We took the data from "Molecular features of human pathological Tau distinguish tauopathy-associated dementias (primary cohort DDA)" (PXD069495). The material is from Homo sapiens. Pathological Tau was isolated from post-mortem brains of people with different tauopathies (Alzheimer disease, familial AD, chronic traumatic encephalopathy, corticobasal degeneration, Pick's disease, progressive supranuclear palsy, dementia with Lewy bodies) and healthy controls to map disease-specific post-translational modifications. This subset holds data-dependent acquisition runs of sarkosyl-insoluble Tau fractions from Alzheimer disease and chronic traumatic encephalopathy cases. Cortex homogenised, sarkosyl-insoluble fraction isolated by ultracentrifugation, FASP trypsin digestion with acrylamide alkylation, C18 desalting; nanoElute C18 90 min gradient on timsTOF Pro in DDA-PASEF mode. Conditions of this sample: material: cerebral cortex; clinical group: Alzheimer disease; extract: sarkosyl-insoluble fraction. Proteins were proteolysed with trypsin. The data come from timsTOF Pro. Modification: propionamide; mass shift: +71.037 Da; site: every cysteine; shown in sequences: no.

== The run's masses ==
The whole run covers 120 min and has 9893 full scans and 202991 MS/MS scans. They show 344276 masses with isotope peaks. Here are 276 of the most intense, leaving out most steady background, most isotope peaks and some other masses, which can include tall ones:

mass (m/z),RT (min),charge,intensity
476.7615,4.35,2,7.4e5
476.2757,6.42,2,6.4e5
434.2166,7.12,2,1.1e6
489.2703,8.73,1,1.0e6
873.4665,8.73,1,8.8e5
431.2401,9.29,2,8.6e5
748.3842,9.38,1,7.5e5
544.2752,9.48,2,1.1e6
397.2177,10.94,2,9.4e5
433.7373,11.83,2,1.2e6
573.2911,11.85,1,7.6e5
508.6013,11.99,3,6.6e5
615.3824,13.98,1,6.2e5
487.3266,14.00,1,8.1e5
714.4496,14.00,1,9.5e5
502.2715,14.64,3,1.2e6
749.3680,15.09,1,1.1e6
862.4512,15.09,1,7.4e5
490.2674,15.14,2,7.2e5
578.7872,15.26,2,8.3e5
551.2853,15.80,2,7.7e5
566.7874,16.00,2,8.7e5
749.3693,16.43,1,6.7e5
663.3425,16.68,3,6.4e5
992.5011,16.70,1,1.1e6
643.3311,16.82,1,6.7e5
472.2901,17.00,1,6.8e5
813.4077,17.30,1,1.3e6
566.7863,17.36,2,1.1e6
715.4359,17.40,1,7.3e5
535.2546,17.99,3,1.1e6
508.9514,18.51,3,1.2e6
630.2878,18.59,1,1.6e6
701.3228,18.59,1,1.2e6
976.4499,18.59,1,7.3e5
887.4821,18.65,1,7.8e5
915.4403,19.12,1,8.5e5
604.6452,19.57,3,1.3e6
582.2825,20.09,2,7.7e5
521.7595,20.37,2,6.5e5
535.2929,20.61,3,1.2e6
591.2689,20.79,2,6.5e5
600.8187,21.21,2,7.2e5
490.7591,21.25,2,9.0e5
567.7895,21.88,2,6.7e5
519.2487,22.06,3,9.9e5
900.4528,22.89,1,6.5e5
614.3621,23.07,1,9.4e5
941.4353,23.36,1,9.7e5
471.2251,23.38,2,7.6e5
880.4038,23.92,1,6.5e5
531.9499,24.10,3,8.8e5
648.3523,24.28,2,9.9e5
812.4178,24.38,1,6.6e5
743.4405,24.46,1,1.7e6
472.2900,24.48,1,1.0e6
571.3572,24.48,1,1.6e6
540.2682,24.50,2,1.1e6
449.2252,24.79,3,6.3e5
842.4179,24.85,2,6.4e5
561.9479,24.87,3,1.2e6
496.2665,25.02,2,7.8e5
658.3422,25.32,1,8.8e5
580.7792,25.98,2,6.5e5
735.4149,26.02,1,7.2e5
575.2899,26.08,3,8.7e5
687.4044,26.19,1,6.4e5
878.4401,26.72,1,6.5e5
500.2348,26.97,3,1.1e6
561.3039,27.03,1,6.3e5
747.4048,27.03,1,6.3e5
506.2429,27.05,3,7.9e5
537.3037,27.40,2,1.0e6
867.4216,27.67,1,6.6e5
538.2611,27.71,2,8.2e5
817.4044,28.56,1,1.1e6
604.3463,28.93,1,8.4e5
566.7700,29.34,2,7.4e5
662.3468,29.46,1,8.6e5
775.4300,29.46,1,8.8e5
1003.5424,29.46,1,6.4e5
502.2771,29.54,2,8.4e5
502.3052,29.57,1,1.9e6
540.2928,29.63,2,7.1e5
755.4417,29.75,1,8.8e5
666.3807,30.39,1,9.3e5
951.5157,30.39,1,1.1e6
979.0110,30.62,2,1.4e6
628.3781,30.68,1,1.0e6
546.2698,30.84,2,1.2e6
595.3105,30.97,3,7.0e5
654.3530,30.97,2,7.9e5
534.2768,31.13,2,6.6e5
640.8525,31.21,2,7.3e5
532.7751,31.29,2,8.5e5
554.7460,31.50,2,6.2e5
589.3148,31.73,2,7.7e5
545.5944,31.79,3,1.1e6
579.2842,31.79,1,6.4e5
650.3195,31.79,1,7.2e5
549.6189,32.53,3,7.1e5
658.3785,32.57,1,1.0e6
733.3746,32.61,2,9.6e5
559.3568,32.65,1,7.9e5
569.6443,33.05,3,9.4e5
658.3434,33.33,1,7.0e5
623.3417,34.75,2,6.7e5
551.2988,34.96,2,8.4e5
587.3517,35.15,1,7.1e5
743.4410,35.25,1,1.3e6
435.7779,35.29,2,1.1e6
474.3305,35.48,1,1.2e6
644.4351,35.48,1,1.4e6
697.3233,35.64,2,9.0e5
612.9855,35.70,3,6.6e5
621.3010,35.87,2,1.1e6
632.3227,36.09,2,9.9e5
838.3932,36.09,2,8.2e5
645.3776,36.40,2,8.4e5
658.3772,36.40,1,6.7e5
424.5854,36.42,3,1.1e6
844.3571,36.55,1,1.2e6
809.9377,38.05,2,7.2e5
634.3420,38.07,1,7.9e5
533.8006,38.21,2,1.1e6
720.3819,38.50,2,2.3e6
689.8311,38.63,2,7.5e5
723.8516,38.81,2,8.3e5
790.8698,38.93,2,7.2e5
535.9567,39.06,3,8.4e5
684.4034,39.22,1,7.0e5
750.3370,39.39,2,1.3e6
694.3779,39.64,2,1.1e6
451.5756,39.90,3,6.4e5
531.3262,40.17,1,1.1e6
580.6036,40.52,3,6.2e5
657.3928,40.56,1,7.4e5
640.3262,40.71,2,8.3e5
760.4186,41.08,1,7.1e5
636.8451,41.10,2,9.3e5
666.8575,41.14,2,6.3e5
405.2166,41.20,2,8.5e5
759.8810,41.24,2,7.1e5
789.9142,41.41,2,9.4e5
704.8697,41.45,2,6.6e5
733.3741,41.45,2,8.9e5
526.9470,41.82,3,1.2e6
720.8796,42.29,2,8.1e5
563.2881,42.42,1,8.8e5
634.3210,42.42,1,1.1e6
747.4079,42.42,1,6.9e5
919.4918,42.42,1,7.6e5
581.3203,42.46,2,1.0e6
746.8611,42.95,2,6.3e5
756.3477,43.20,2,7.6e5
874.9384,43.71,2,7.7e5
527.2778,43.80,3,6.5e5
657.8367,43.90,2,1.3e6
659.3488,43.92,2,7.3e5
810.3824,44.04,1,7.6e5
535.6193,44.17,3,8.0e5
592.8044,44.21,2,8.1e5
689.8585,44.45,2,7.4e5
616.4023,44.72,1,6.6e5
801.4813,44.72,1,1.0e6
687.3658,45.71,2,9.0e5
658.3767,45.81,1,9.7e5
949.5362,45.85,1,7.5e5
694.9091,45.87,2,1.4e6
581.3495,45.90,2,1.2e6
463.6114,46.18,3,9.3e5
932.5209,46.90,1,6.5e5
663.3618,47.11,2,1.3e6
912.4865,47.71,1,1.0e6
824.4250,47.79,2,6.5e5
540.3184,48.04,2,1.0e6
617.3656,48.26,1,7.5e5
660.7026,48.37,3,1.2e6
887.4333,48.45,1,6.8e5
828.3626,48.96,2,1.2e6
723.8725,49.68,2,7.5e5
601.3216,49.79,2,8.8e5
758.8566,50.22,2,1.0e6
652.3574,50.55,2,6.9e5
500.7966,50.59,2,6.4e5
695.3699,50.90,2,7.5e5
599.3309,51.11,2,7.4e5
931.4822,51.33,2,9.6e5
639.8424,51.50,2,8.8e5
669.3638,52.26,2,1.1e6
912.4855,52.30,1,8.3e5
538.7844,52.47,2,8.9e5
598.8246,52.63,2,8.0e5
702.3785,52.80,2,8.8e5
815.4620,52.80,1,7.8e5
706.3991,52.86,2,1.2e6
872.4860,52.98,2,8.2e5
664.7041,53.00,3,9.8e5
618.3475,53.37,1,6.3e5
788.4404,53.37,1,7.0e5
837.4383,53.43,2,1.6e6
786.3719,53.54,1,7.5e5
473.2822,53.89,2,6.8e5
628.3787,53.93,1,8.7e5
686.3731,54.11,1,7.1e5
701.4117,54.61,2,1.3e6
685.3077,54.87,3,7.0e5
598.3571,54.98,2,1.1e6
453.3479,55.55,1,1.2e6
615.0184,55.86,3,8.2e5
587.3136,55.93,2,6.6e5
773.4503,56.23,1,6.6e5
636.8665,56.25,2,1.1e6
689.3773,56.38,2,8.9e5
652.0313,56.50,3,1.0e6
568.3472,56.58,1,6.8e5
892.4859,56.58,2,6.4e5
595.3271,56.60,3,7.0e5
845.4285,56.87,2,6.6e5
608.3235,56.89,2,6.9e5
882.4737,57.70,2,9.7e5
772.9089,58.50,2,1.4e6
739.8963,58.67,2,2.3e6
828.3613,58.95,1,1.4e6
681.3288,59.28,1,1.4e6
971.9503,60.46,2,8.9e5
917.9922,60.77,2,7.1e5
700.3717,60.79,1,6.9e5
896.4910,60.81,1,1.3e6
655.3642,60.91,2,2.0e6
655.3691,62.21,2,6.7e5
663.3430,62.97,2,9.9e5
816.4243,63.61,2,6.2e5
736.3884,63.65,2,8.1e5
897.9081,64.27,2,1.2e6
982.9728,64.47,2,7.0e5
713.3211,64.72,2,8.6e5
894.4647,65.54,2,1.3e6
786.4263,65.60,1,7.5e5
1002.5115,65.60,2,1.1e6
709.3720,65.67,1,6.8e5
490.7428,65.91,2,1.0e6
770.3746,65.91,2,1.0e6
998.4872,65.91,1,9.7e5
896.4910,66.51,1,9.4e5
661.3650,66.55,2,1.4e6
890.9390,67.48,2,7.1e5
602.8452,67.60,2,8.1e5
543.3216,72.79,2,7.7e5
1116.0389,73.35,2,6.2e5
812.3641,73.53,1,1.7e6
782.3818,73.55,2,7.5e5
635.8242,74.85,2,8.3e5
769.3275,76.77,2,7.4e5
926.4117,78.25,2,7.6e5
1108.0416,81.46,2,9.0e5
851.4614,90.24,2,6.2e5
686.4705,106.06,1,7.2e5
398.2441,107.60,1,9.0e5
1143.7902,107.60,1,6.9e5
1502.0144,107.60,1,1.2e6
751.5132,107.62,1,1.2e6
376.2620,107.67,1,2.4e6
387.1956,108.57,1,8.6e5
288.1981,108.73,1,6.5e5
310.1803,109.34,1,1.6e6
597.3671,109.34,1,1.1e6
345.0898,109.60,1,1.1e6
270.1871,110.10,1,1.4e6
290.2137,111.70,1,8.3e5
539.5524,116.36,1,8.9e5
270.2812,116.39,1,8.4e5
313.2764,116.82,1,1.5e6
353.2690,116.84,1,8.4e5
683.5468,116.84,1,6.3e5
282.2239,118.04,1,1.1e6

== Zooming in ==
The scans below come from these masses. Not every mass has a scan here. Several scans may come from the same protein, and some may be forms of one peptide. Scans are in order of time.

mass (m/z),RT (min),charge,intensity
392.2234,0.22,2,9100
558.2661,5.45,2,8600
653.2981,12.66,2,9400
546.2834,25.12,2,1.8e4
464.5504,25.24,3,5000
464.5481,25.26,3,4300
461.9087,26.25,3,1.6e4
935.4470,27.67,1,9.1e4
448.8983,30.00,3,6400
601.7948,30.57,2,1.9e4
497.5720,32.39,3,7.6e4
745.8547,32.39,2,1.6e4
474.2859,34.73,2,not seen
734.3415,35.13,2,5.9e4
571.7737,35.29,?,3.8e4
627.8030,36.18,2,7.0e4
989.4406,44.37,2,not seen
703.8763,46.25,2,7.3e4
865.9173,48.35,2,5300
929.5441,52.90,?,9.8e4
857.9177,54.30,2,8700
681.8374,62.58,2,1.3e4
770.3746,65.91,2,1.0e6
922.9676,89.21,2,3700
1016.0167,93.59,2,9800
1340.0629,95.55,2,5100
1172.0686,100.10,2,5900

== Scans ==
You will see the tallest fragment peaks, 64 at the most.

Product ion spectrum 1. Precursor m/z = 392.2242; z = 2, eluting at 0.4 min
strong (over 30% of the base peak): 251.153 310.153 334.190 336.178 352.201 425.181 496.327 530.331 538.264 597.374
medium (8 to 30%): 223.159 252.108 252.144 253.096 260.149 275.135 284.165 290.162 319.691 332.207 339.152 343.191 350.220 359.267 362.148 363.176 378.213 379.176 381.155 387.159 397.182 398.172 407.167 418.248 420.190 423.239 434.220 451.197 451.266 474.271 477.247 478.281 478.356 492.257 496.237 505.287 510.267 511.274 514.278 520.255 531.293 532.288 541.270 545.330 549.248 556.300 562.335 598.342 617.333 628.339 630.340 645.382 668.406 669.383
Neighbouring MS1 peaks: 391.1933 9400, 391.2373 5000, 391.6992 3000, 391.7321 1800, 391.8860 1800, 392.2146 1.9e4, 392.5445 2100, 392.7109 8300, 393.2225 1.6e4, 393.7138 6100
Best candidate: DATHLVK, confident, 98%
Fragment annotation:
310.15: ATH internal
334.19: THL-H2O internal
350.22: HLV internal
352.20: THL internal
359.27: y(3)
397.18: a(4)
407.17: b(4)-H2O
423.24: ATHL internal
425.18: b(4)
451.27: THLV internal
496.33: y(4)
510.27: a(5)
520.26: b(5)-H2O
538.26: b(5)
597.37: y(5)
668.41: y(6)

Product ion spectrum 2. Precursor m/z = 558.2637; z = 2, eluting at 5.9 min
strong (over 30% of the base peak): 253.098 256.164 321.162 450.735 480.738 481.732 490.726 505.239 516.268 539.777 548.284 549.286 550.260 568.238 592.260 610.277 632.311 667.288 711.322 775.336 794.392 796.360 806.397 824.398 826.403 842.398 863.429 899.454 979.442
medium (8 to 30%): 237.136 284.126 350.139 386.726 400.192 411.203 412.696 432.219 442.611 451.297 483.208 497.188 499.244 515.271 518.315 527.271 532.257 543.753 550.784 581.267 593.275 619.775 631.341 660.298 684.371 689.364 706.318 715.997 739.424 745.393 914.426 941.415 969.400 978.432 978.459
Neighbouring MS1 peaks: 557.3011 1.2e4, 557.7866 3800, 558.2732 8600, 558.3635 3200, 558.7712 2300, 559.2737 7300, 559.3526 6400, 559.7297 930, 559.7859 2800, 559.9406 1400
Best candidate: HDSVELNCK, fairly confident, 95%
Fragment annotation:
253.10: b(2)
321.16: y(2)
432.22: y(7)^2
548.28: y(4)
568.24: b(5)
660.30: y(5)-NH3
863.43: y(7)
941.42: a(8)
969.40: b(8)
978.46: y(8)

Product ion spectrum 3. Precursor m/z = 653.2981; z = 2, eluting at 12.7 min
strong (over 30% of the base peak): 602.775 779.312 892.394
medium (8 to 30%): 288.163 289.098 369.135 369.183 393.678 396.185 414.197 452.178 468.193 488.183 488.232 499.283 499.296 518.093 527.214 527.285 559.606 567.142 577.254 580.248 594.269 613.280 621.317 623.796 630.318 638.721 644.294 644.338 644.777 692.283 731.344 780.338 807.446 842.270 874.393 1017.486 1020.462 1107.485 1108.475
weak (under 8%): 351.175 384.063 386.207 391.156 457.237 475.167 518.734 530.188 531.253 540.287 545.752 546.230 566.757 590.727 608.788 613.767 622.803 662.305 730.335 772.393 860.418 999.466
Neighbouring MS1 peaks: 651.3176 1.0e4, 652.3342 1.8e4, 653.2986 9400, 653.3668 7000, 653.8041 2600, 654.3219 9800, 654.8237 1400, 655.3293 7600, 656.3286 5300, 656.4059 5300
Best candidate: TPSQLSDNNCR, confident, 99%
Fragment annotation:
289.10: NC internal
386.21: a(4)
396.19: b(4)-H2O
414.20: b(4)
527.29: b(5)
577.25: y(4)
594.27: y(10)-NH3^2
602.78: y(10)^2
644.29: precursor-H2O^2
644.78: precursor-NH3^2
692.28: y(5)
779.31: y(6)
874.39: y(7)-H2O
892.39: y(7)
1020.46: y(8)
1107.49: y(9)

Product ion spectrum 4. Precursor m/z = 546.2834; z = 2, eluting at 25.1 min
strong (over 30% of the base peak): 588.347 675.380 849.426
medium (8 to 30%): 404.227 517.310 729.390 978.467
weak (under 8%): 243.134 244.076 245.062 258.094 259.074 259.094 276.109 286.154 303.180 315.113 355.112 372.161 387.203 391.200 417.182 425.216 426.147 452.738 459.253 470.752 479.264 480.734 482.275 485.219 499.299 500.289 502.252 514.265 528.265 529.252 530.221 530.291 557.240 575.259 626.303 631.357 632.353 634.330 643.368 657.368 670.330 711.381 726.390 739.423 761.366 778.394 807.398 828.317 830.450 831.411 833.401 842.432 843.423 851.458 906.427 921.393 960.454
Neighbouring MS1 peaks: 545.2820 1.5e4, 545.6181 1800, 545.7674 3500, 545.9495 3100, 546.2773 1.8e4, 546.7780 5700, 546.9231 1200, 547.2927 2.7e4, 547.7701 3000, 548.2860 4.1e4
Best candidate: LECSALTQR, confident, 99%
Fragment annotation:
243.13: b(2)
286.15: y(2)-NH3
303.18: y(2)
387.20: y(3)-NH3
404.23: y(3)
417.18: b(3)
425.22: y(7)^2
480.73: y(8)-H2O^2
499.30: y(4)-H2O
517.31: y(4)
557.24: b(5)-H2O
588.35: y(5)
657.37: y(6)-H2O
670.33: b(6)-H2O
675.38: y(6)
831.41: y(7)-H2O
849.43: y(7)
960.45: y(8)-H2O
978.47: y(8)

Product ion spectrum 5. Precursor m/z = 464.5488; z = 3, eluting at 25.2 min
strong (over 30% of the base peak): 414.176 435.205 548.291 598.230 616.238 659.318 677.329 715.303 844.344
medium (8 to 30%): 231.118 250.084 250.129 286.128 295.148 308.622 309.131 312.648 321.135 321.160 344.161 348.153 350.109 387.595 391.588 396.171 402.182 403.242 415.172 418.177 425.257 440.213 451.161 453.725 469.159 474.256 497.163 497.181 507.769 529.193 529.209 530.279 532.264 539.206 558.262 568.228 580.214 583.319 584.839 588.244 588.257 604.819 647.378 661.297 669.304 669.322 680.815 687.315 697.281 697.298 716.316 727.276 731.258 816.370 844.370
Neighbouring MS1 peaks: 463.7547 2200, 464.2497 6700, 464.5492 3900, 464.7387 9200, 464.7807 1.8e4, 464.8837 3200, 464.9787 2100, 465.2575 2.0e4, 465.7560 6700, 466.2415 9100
Compared with scan 2, the neutral mass is about 276.11 Da heavier. Shared peaks include that scan's y(2) and y(4). Shifted by that mass: that scan's b(2) to 529.21 (b(4) here), b(5) to 844.34 (b(7) here).
Best candidate: FEHDSVELNCK, confident, 99%
Fragment annotation:
308.62: b(5)^2
321.16: y(2)
396.17: b(3)-H2O
402.18: LNC internal
414.18: b(3)
418.18: y(3)-NH3
435.21: y(3)
529.21: b(4)
530.28: y(4)-H2O
548.29: y(4)
558.26: y(9)^2
588.24: a(5)
598.23: b(5)-H2O
616.24: b(5)
659.32: y(5)-H2O
677.33: y(5)
687.32: a(6)
697.30: b(6)-H2O
715.30: b(6)
844.34: b(7)

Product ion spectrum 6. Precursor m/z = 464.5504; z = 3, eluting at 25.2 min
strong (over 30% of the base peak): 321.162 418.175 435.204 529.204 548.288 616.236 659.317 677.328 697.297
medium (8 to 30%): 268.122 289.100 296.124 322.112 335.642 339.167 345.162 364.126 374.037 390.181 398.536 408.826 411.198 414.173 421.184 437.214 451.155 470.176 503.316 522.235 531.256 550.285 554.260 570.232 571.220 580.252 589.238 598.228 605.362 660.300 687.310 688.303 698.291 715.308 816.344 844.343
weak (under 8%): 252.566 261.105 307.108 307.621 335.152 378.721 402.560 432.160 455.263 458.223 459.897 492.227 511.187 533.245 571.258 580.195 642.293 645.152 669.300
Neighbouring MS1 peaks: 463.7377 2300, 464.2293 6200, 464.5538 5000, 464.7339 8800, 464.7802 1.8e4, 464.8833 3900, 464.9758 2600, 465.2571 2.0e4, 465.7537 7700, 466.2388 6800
The same precursor as scan 5 and at about the same time. Recurring here: scan 5's b(4), b(5), b(6), b(7), y(2), y(3), y(4) and y(5).
Best candidate: FEHDSVELNCK, confident, 99%
Fragment annotation:
321.16: y(2)
339.17: y(5)^2
414.17: b(3)
418.18: y(3)-NH3
435.20: y(3)
511.19: b(4)-H2O
529.20: b(4)
531.26: y(4)-NH3
548.29: y(4)
598.23: b(5)-H2O
616.24: b(5)
659.32: y(5)-H2O
660.30: y(5)-NH3
677.33: y(5)
687.31: a(6)
697.30: b(6)-H2O
715.31: b(6)
844.34: b(7)

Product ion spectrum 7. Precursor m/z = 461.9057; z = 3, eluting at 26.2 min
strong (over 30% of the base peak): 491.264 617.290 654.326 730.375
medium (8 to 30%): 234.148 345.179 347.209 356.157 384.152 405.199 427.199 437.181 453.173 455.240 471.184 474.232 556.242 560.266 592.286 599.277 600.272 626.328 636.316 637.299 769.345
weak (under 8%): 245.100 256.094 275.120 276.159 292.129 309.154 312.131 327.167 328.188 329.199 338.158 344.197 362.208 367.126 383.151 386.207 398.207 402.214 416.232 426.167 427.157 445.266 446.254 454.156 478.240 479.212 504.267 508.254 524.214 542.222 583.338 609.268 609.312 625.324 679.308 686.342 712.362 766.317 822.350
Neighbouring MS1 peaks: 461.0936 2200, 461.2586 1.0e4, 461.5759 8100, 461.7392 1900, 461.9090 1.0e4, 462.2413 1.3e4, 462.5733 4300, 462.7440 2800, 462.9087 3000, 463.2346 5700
Best candidate: KAFSGYLGT(-18.01)DQSK, tentative, 50%; or KAFSGYLGTD(-18.01)QSK, doubtful, 35%
These differ only in where the modification sits.
Fragment annotation (first sequence):
234.15: y(2)
256.09: GT(-18.01)D internal
292.13: FSG internal
309.15: y(6)^2
329.20: b(3)-H2O
344.20: y(3)-H2O
345.18: y(3)-NH3
347.21: b(3)
362.21: y(3)
384.15: GT(-18.01)DQ internal
416.23: b(4)-H2O
474.23: b(5)-NH3
491.26: b(5)
560.27: y(5)
599.28: y(6)-H2O
600.27: y(6)-NH3
617.29: y(6)
626.33: a(6)
636.32: b(6)-H2O
637.30: b(6)-NH3
654.33: b(6)
712.36: y(7)-H2O
730.38: y(7)

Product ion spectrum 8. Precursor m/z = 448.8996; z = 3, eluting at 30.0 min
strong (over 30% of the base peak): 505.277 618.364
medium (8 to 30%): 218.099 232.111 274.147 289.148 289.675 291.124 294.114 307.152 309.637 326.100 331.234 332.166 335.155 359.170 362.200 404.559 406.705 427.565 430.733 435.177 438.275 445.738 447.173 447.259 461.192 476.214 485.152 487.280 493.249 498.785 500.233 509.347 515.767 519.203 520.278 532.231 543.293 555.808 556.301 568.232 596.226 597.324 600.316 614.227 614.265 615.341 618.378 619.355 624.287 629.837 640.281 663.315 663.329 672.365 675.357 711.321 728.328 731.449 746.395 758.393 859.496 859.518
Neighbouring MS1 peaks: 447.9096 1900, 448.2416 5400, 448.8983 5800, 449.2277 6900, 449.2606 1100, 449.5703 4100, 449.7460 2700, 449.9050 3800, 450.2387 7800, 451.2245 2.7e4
Best candidate: SM(+15.99)GGHGALICALK, confident, 99%
Fragment annotation:
331.23: y(3)
427.57: precursor-CH4SO^3
498.79: y(9)^2
505.28: y(4)
555.81: y(11)^2
596.23: b(7)-H2O
614.23: b(7)
618.36: y(5)
663.32: b(8)-CH4SO
731.45: y(6)
859.50: y(8)

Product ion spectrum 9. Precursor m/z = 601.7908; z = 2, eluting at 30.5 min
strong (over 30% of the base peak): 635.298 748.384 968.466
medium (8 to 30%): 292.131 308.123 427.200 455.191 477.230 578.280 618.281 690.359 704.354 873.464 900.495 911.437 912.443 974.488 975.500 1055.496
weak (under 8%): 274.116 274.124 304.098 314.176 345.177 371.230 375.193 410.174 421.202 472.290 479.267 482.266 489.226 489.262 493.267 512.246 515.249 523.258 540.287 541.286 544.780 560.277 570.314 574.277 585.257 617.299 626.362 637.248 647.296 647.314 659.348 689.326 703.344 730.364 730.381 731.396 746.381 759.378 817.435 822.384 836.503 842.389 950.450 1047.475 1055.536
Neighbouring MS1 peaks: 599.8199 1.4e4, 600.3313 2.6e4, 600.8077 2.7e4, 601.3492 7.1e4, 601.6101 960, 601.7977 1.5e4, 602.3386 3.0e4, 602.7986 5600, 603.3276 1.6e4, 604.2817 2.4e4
Best candidate: FSGYLGTDQSK, confident, 99%
Fragment annotation:
274.12: b(3)-H2O
292.13: b(3)
308.12: SGY internal
345.18: y(3)-NH3
427.20: a(4)
455.19: b(4)
477.23: y(4)
578.28: y(5)
635.30: y(6)
730.38: y(7)-H2O
748.38: y(7)
911.44: y(8)
950.45: y(9)-H2O
968.47: y(9)
1055.50: y(10)

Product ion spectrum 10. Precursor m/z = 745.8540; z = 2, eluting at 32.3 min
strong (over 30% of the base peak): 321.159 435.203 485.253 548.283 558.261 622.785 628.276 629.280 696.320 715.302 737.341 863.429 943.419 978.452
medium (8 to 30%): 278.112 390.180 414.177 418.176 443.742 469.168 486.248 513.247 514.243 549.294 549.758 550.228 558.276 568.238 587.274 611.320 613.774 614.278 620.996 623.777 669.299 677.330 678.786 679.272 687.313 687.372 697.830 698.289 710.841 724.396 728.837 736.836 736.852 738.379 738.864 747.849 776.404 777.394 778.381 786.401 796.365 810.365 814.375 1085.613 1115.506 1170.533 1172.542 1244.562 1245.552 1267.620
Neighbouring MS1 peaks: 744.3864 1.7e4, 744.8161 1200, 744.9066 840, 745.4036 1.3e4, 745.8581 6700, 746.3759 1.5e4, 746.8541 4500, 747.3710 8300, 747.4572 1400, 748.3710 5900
Relative to scan 6, this peptide measures about 99.06 Da heavier. The peaks in common include that scan's y(2), y(3), y(4) and y(5). Shifted by that mass: scan 6's b(3) to 513.25 (b(4) here), b(4) to 628.28 (b(5) here), b(5) to 715.30 (b(6) here), b(6) to 814.38 (b(7) here), b(7) to 943.42 (b(8) here).
Best candidate: VFEHDSVELNCK, confident, 99%
Fragment annotation:
321.16: y(2)
414.18: FEH internal
418.18: y(3)-NH3
435.20: y(3)
469.17: EHDS internal
485.25: a(4)
513.25: b(4)
548.28: y(4)
558.26: y(9)^2
613.77: y(10)-H2O^2
614.28: y(10)-NH3^2
622.79: y(10)^2
628.28: b(5)
677.33: y(5)
687.31: y(11)-H2O^2
696.32: y(11)^2
715.30: b(6)
736.85: precursor-H2O^2
737.34: precursor-NH3^2
776.40: y(6)
796.37: b(7)-H2O
814.38: b(7)
863.43: y(7)
943.42: b(8)
978.45: y(8)
1115.51: y(9)
1170.53: b(10)
1244.56: y(10)

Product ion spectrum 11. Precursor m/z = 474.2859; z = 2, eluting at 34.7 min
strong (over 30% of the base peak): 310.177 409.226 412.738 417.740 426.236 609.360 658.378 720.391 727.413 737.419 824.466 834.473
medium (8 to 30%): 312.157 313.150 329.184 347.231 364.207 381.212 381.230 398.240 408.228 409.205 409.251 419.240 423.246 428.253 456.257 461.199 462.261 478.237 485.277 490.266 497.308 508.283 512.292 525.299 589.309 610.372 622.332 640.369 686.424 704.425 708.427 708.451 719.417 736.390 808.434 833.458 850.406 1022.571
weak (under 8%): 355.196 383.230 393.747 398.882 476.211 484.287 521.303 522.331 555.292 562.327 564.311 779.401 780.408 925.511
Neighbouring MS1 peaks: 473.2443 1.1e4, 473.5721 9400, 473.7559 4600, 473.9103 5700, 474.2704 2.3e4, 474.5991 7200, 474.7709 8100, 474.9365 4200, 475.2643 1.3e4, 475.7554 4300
Best candidate: LPQSIVYK, confident, 99%
Fragment annotation:
310.18: y(2)
313.15: PQS internal
329.18: QSI internal
398.24: a(4)
408.23: b(4)-H2O
409.21: b(4)-NH3
409.23: y(7)-NH3^2
409.25: y(3)
417.74: y(7)^2
426.24: b(4)
428.25: QSIV internal
521.30: b(5)-H2O
522.33: y(4)
609.36: y(5)
719.42: y(6)-H2O
720.39: y(6)-NH3
737.42: y(6)
834.47: y(7)

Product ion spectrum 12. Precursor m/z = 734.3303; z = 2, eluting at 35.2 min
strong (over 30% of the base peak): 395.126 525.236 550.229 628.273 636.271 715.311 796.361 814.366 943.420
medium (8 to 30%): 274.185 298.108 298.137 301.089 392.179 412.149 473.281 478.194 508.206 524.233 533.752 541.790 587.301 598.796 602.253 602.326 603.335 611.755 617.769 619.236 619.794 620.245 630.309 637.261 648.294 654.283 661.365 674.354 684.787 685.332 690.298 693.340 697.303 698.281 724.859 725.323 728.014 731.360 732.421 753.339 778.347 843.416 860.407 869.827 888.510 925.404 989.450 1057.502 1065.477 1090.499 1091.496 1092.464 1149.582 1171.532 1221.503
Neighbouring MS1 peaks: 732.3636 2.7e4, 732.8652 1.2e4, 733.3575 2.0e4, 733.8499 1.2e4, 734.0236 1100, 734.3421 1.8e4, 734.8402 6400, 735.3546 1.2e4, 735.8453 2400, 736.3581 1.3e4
Best candidate: none found

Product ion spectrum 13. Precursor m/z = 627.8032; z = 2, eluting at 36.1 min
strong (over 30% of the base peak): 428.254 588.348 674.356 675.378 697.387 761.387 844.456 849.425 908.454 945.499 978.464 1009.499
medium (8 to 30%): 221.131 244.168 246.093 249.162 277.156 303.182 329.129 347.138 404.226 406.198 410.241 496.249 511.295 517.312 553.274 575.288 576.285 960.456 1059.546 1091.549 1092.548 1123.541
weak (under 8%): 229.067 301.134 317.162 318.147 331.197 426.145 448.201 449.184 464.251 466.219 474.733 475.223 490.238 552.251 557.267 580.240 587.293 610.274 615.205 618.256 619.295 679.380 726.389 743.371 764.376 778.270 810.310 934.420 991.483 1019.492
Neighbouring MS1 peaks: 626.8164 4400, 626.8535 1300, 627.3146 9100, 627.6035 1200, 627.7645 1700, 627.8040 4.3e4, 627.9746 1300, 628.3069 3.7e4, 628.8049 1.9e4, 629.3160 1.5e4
Relative to scan 4, this peptide measures about 163.04 Da heavier. The peaks in common include scan 4's y(2), y(3), y(4), y(5), y(6), y(7) and y(8).
Best candidate: YLECSALTQR, fairly confident, 90%
Fragment annotation:
249.16: a(2)
277.16: b(2)
303.18: y(2)
404.23: y(3)
406.20: b(3)
517.31: y(4)
552.25: a(4)
580.24: b(4)
588.35: y(5)
619.30: precursor-NH3^2
675.38: y(6)
849.43: y(7)
934.42: b(8)-H2O
960.46: y(8)-H2O
978.46: y(8)
1091.55: y(9)
1092.55: y(9)+i

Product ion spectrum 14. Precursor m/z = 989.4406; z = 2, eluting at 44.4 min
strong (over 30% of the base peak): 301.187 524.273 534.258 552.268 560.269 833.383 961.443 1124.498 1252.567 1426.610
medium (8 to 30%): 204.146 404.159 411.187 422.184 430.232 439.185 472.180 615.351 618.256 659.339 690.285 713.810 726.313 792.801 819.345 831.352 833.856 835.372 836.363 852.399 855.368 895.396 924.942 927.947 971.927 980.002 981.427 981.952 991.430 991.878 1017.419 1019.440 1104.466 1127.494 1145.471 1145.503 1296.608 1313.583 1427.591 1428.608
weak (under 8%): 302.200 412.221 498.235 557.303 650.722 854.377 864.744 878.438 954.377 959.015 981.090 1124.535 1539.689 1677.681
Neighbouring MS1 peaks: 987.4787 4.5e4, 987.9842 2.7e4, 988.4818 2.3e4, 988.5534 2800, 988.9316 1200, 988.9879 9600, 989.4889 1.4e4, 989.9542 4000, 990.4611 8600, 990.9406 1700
Best candidate: not identified

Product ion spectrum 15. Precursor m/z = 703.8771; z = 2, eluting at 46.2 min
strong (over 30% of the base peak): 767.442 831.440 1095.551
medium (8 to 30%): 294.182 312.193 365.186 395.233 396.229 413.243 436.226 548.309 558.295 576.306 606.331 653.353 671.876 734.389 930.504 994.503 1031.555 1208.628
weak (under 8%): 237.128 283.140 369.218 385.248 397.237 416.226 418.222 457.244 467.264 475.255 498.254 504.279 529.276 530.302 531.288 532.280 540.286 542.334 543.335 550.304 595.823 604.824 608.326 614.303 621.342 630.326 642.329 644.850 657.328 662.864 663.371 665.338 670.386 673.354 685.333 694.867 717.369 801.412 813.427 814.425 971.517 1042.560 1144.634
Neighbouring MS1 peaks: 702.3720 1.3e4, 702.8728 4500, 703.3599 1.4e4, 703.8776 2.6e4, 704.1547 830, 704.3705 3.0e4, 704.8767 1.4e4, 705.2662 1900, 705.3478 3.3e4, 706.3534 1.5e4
Best candidate: TPITYPQGLAM(+15.99)AK, confident, 99%
Fragment annotation:
283.14: PQG internal
294.18: b(3)-H2O
312.19: b(3)
365.19: y(3)
385.25: a(4)
395.23: b(4)-H2O
413.24: b(4)
416.23: y(8)^2
436.23: y(4)
467.26: PQGLA internal
475.26: PITY internal
532.28: y(5)-NH3
542.33: y(6)-CH4SO
548.31: a(5)
558.30: b(5)-H2O
576.31: b(5)
595.82: y(11)-H2O^2
604.82: y(11)^2
606.33: y(6)
614.30: PQGLAM(+15.99) internal
653.35: y(12)^2
670.39: y(7)-CH4SO
671.88: precursor-CH4SO^2
673.35: b(6)
694.87: precursor-H2O^2
717.37: y(7)-NH3
734.39: y(7)
767.44: y(8)-CH4SO
801.41: b(7)
814.43: y(8)-NH3
831.44: y(8)
930.50: y(9)-CH4SO
971.52: b(9)
994.50: y(9)
1031.56: y(10)-CH4SO
1042.56: b(10)
1095.55: y(10)
1144.63: y(11)-CH4SO
1208.63: y(11)

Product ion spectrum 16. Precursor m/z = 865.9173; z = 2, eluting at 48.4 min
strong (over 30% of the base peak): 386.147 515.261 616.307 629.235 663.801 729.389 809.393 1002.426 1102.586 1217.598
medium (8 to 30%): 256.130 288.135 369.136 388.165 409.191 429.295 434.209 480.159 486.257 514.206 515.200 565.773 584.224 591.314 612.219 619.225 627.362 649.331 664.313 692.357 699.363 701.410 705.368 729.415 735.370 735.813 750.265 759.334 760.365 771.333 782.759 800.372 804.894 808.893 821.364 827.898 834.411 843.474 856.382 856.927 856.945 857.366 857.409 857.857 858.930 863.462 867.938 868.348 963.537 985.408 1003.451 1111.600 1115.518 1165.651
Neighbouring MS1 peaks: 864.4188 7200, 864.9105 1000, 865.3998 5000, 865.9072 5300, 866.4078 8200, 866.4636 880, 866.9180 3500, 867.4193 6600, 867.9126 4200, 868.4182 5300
Best candidate: NPCQDPYILTPENR, confident, 99%
Fragment annotation:
386.15: b(3)
514.21: b(4)
515.26: y(4)
612.22: b(5)-NH3
616.31: y(5)
629.24: b(5)
729.39: y(6)
760.37: y(12)^2
800.37: y(13)-NH3^2
808.89: y(13)^2
809.39: y(13)^2+i
857.41: precursor-NH3^2
985.41: b(8)-NH3
1002.43: b(8)
1102.59: y(9)
1115.52: b(9)
1217.60: y(10)

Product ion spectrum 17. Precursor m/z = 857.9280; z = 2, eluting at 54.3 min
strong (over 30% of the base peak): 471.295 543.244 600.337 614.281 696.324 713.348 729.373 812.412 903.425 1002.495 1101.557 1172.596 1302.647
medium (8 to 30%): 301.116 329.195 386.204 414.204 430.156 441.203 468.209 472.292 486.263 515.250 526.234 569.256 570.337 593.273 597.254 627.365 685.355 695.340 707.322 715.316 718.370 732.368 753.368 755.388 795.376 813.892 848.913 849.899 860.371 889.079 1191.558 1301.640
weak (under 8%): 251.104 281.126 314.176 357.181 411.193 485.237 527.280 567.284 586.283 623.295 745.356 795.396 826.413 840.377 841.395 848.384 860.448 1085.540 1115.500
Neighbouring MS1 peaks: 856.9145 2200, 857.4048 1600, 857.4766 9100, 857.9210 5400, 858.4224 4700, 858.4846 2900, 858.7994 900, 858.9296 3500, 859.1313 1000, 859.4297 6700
Best candidate: GENLEAVVCEEPQVK, confident, 99%
Fragment annotation:
301.12: b(3)
357.18: ENL internal
386.20: a(4)
414.20: b(4)
471.30: y(4)
515.25: a(5)
543.24: b(5)
586.28: a(6)
597.25: b(6)-NH3
600.34: y(5)
614.28: b(6)
685.36: a(7)
695.34: b(7)-H2O
696.32: b(7)-NH3
713.35: b(7)
729.37: y(6)
795.40: b(8)-NH3
812.41: b(8)
848.91: precursor-H2O^2
903.43: y(7)
1002.50: y(8)
1101.56: y(9)
1115.50: b(10)
1172.60: y(10)
1301.64: y(11)
1302.65: y(11)+i

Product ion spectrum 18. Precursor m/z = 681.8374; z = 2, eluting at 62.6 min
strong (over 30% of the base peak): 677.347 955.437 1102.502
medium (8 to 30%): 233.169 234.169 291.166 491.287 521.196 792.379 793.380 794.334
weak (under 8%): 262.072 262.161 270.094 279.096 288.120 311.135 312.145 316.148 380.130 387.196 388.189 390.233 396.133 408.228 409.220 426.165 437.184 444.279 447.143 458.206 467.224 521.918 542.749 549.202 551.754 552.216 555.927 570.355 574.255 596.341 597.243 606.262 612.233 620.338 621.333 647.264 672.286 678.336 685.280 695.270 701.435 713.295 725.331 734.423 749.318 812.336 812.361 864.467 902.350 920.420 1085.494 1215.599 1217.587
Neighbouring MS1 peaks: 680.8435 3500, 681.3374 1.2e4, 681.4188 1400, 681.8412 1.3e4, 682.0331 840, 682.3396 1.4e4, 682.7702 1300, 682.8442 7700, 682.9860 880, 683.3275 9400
Best candidate: FLFYDGETVSGK, confident, 99%
Fragment annotation:
233.17: a(2)
279.10: YD internal
288.12: GET internal
291.17: y(3)
390.23: y(4)
408.23: b(3)
426.17: FYD internal
491.29: y(5)
542.75: y(10)-H2O^2
551.75: y(10)^2
677.35: y(7)
725.33: b(6)-H2O
792.38: y(8)
793.38: y(8)+i
955.44: y(9)
1085.49: y(10)-NH3
1102.50: y(10)
1215.60: y(11)

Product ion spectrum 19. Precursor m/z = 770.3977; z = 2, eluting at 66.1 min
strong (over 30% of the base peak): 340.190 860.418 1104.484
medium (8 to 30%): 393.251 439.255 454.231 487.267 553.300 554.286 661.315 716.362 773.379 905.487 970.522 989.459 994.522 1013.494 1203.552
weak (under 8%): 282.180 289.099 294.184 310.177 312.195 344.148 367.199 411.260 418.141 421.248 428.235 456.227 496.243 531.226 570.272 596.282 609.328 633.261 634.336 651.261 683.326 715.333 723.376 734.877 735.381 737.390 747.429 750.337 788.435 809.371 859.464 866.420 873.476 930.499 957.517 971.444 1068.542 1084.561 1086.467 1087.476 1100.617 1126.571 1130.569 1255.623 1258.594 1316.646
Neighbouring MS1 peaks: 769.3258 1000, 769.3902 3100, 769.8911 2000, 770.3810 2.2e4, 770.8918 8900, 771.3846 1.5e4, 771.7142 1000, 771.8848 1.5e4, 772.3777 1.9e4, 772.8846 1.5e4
Best candidate: APICNPVLCPWGK, fairly confident, 90%
Fragment annotation:
282.18: b(3)
428.24: a(4)
456.23: b(4)
487.27: y(4)
570.27: b(5)
661.32: y(5)
734.88: y(12)^2
735.38: y(12)^2+i
873.48: y(7)
970.52: y(8)
1084.56: y(9)
1258.59: y(10)

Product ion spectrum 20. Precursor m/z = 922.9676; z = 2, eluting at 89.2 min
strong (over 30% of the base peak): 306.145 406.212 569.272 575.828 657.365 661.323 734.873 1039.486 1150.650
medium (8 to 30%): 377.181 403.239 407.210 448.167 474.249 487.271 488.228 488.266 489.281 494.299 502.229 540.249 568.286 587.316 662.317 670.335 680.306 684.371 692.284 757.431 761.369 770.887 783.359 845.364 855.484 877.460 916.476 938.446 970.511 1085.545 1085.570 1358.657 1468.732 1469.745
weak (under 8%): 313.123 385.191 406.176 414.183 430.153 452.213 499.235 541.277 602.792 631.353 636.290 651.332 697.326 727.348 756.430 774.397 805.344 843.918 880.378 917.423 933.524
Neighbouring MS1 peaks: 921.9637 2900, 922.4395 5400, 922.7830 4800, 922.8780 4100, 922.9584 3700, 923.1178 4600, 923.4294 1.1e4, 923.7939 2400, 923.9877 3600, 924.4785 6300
Against scan 19, the neutral mass is about 305.14 Da heavier. The peaks in common include that scan's y(4), y(5), y(8) and y(12)^2. Shifted by that mass: scan 19's b(3) to 587.32 (b(6) here), b(4) to 761.37 (b(7) here).
Best candidate: SAFAPICNPVLCPWGK, confident, 99%
Fragment annotation:
306.15: b(3)
377.18: b(4)
385.19: PIC internal
487.27: y(4)
499.24: PICN internal
587.32: b(6)
661.32: y(5)
734.87: y(12)^2
761.37: b(7)
774.40: y(6)
843.92: y(14)^2
970.51: y(8)
1358.66: b(12)
1468.73: y(12)
1469.75: y(12)+i

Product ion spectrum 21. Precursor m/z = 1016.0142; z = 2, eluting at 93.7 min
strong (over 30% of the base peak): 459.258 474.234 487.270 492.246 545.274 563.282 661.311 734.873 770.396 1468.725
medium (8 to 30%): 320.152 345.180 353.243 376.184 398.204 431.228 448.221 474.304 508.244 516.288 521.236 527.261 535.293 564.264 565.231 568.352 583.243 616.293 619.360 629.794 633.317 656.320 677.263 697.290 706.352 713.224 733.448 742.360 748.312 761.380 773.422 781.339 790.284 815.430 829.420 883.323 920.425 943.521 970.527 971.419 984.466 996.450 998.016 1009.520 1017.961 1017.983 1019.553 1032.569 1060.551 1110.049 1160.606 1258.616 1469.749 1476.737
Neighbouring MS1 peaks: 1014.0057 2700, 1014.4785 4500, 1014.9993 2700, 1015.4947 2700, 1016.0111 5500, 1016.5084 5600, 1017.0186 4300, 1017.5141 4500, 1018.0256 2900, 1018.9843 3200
Against scan 20, this peptide measures about 186.09 Da heavier. The peaks in common include scan 20's y(4), y(5), y(8), y(12) and y(12)^2. Shifted by that mass: that scan's b(3) to 492.25 (b(5) here), b(4) to 563.28 (b(6) here), b(6) to 773.42 (b(8) here).
Best candidate: SVSAFAPICNPVLCPWGK, fairly confident, 90%
Fragment annotation:
345.18: b(4)
474.23: b(5)-H2O
487.27: y(4)
492.25: b(5)
545.27: b(6)-H2O
563.28: b(6)
661.31: y(5)
734.87: y(12)^2
770.40: y(13)^2
773.42: b(8)
970.53: y(8)
1258.62: y(10)
1468.73: y(12)

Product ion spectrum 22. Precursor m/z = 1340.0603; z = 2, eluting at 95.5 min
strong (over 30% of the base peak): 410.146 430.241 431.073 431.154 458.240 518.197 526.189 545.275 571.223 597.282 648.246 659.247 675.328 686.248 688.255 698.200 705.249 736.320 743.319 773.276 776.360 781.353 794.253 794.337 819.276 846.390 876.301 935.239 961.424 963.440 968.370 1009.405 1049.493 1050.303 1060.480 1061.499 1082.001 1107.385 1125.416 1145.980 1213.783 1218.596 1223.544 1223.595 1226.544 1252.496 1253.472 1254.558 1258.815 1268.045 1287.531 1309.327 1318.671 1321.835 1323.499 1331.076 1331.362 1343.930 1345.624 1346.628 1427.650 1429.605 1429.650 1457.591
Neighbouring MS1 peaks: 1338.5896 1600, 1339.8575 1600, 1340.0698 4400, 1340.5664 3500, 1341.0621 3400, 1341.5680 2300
Best candidate: GEDESWDFGTGAGFYVDATEDPWK, fairly confident, 90%
Fragment annotation:
430.24: y(3)
545.28: y(4)
686.25: b(6)-H2O
819.28: b(7)
846.39: y(7)
961.42: y(8)
1060.48: y(9)
1223.54: y(10)
1252.50: b(12)
1331.08: precursor-H2O^2
1427.65: y(12)

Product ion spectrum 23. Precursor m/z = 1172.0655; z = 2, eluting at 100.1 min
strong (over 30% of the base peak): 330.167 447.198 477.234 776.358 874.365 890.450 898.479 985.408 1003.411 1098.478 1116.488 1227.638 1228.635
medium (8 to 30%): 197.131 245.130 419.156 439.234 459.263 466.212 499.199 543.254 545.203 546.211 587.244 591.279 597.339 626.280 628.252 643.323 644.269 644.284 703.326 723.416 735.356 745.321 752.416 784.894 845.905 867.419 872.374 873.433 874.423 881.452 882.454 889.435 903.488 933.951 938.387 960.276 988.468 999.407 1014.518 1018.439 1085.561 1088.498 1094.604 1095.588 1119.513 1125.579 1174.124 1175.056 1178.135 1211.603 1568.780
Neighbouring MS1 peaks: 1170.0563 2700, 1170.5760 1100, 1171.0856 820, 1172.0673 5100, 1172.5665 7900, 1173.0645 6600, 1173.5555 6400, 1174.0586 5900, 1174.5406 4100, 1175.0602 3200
Best candidate: MYSYVTEELPQLINANFPVD, confident, 99%
Fragment annotation:
245.13: FP internal
330.17: y(3)
447.20: NANF internal
477.23: y(4)
545.20: b(4)
591.28: y(5)
644.27: b(5)
745.32: b(6)
776.36: y(7)
874.37: b(7)
889.44: y(8)
985.41: b(8)-H2O
1003.41: b(8)
1088.50: a(9)
1098.48: b(9)-H2O
1116.49: b(9)
1227.64: y(11)
1228.64: y(11)+i

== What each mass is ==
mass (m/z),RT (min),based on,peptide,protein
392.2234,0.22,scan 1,DATHLVK,ESD
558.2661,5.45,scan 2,HDSVELNCK,ESD
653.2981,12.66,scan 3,TPSQLSDNNCR,VPS26B
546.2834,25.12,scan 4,LECSALTQR,RAC1 (or a close relative)
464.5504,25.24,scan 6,FEHDSVELNCK,ESD
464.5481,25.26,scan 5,FEHDSVELNCK,ESD
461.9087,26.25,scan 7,KAFSGYLGT(-18.01)DQSK (site uncertain),ESD
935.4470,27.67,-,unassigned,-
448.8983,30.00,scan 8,SM(+15.99)GGHGALICALK,ESD
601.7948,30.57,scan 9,FSGYLGTDQSK,ESD
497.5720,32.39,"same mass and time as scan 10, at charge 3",VFEHDSVELNCK,ESD
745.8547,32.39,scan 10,VFEHDSVELNCK,ESD
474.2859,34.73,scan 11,LPQSIVYK,EFEMP1
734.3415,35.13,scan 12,unassigned,-
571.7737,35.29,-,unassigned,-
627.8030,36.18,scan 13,YLECSALTQR,RAC1 (or a close relative)
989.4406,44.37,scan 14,unassigned,-
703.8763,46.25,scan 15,TPITYPQGLAM(+15.99)AK,RAC1
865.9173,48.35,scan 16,NPCQDPYILTPENR,EFEMP1
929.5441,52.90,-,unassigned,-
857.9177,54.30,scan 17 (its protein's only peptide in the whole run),GENLEAVVCEEPQVK,CD99L2 (rests on one peptide)
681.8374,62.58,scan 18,FLFYDGETVSGK,VPS26B
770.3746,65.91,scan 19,APICNPVLCPWGK,ESD
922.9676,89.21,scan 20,SAFAPICNPVLCPWGK,ESD
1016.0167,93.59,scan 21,SVSAFAPICNPVLCPWGK,ESD
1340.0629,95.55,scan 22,GEDESWDFGTGAGFYVDATEDPWK,ESD
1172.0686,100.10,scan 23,MYSYVTEELPQLINANFPVD,ESD

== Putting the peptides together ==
- Scans 1, 2, 5, 6, 7, 8, 9, 10, 19, 20, 21, 22 and 23: 12 peptides of S-formylglutathione hydrolase (ESD, P10768). These scans cover residues 18-29, 92-115, 120-139, 149-161, 168-198 and 203-209 of its 282 residues.
- Scans 3 and 18: 2 peptides of Vacuolar protein sorting-associated protein 26B (VPS26B, Q4G0F5). These scans cover residues 38-49 and 325-335 of its 336 residues.
- Scans 4, 13 and 15: 3 peptides of Ras-related C3 botulinum toxin substrate 1 (RAC1, P63000). These scans cover residues 135-147 and 154-163 of its 192 residues. 2 of the peptides could also come from a close relative.
- Scans 11 and 16: 2 peptides of EGF-containing fibulin-like extracellular matrix protein 1 (EFEMP1, Q12805). These scans cover residues 363-376 and 389-396 of its 493 residues.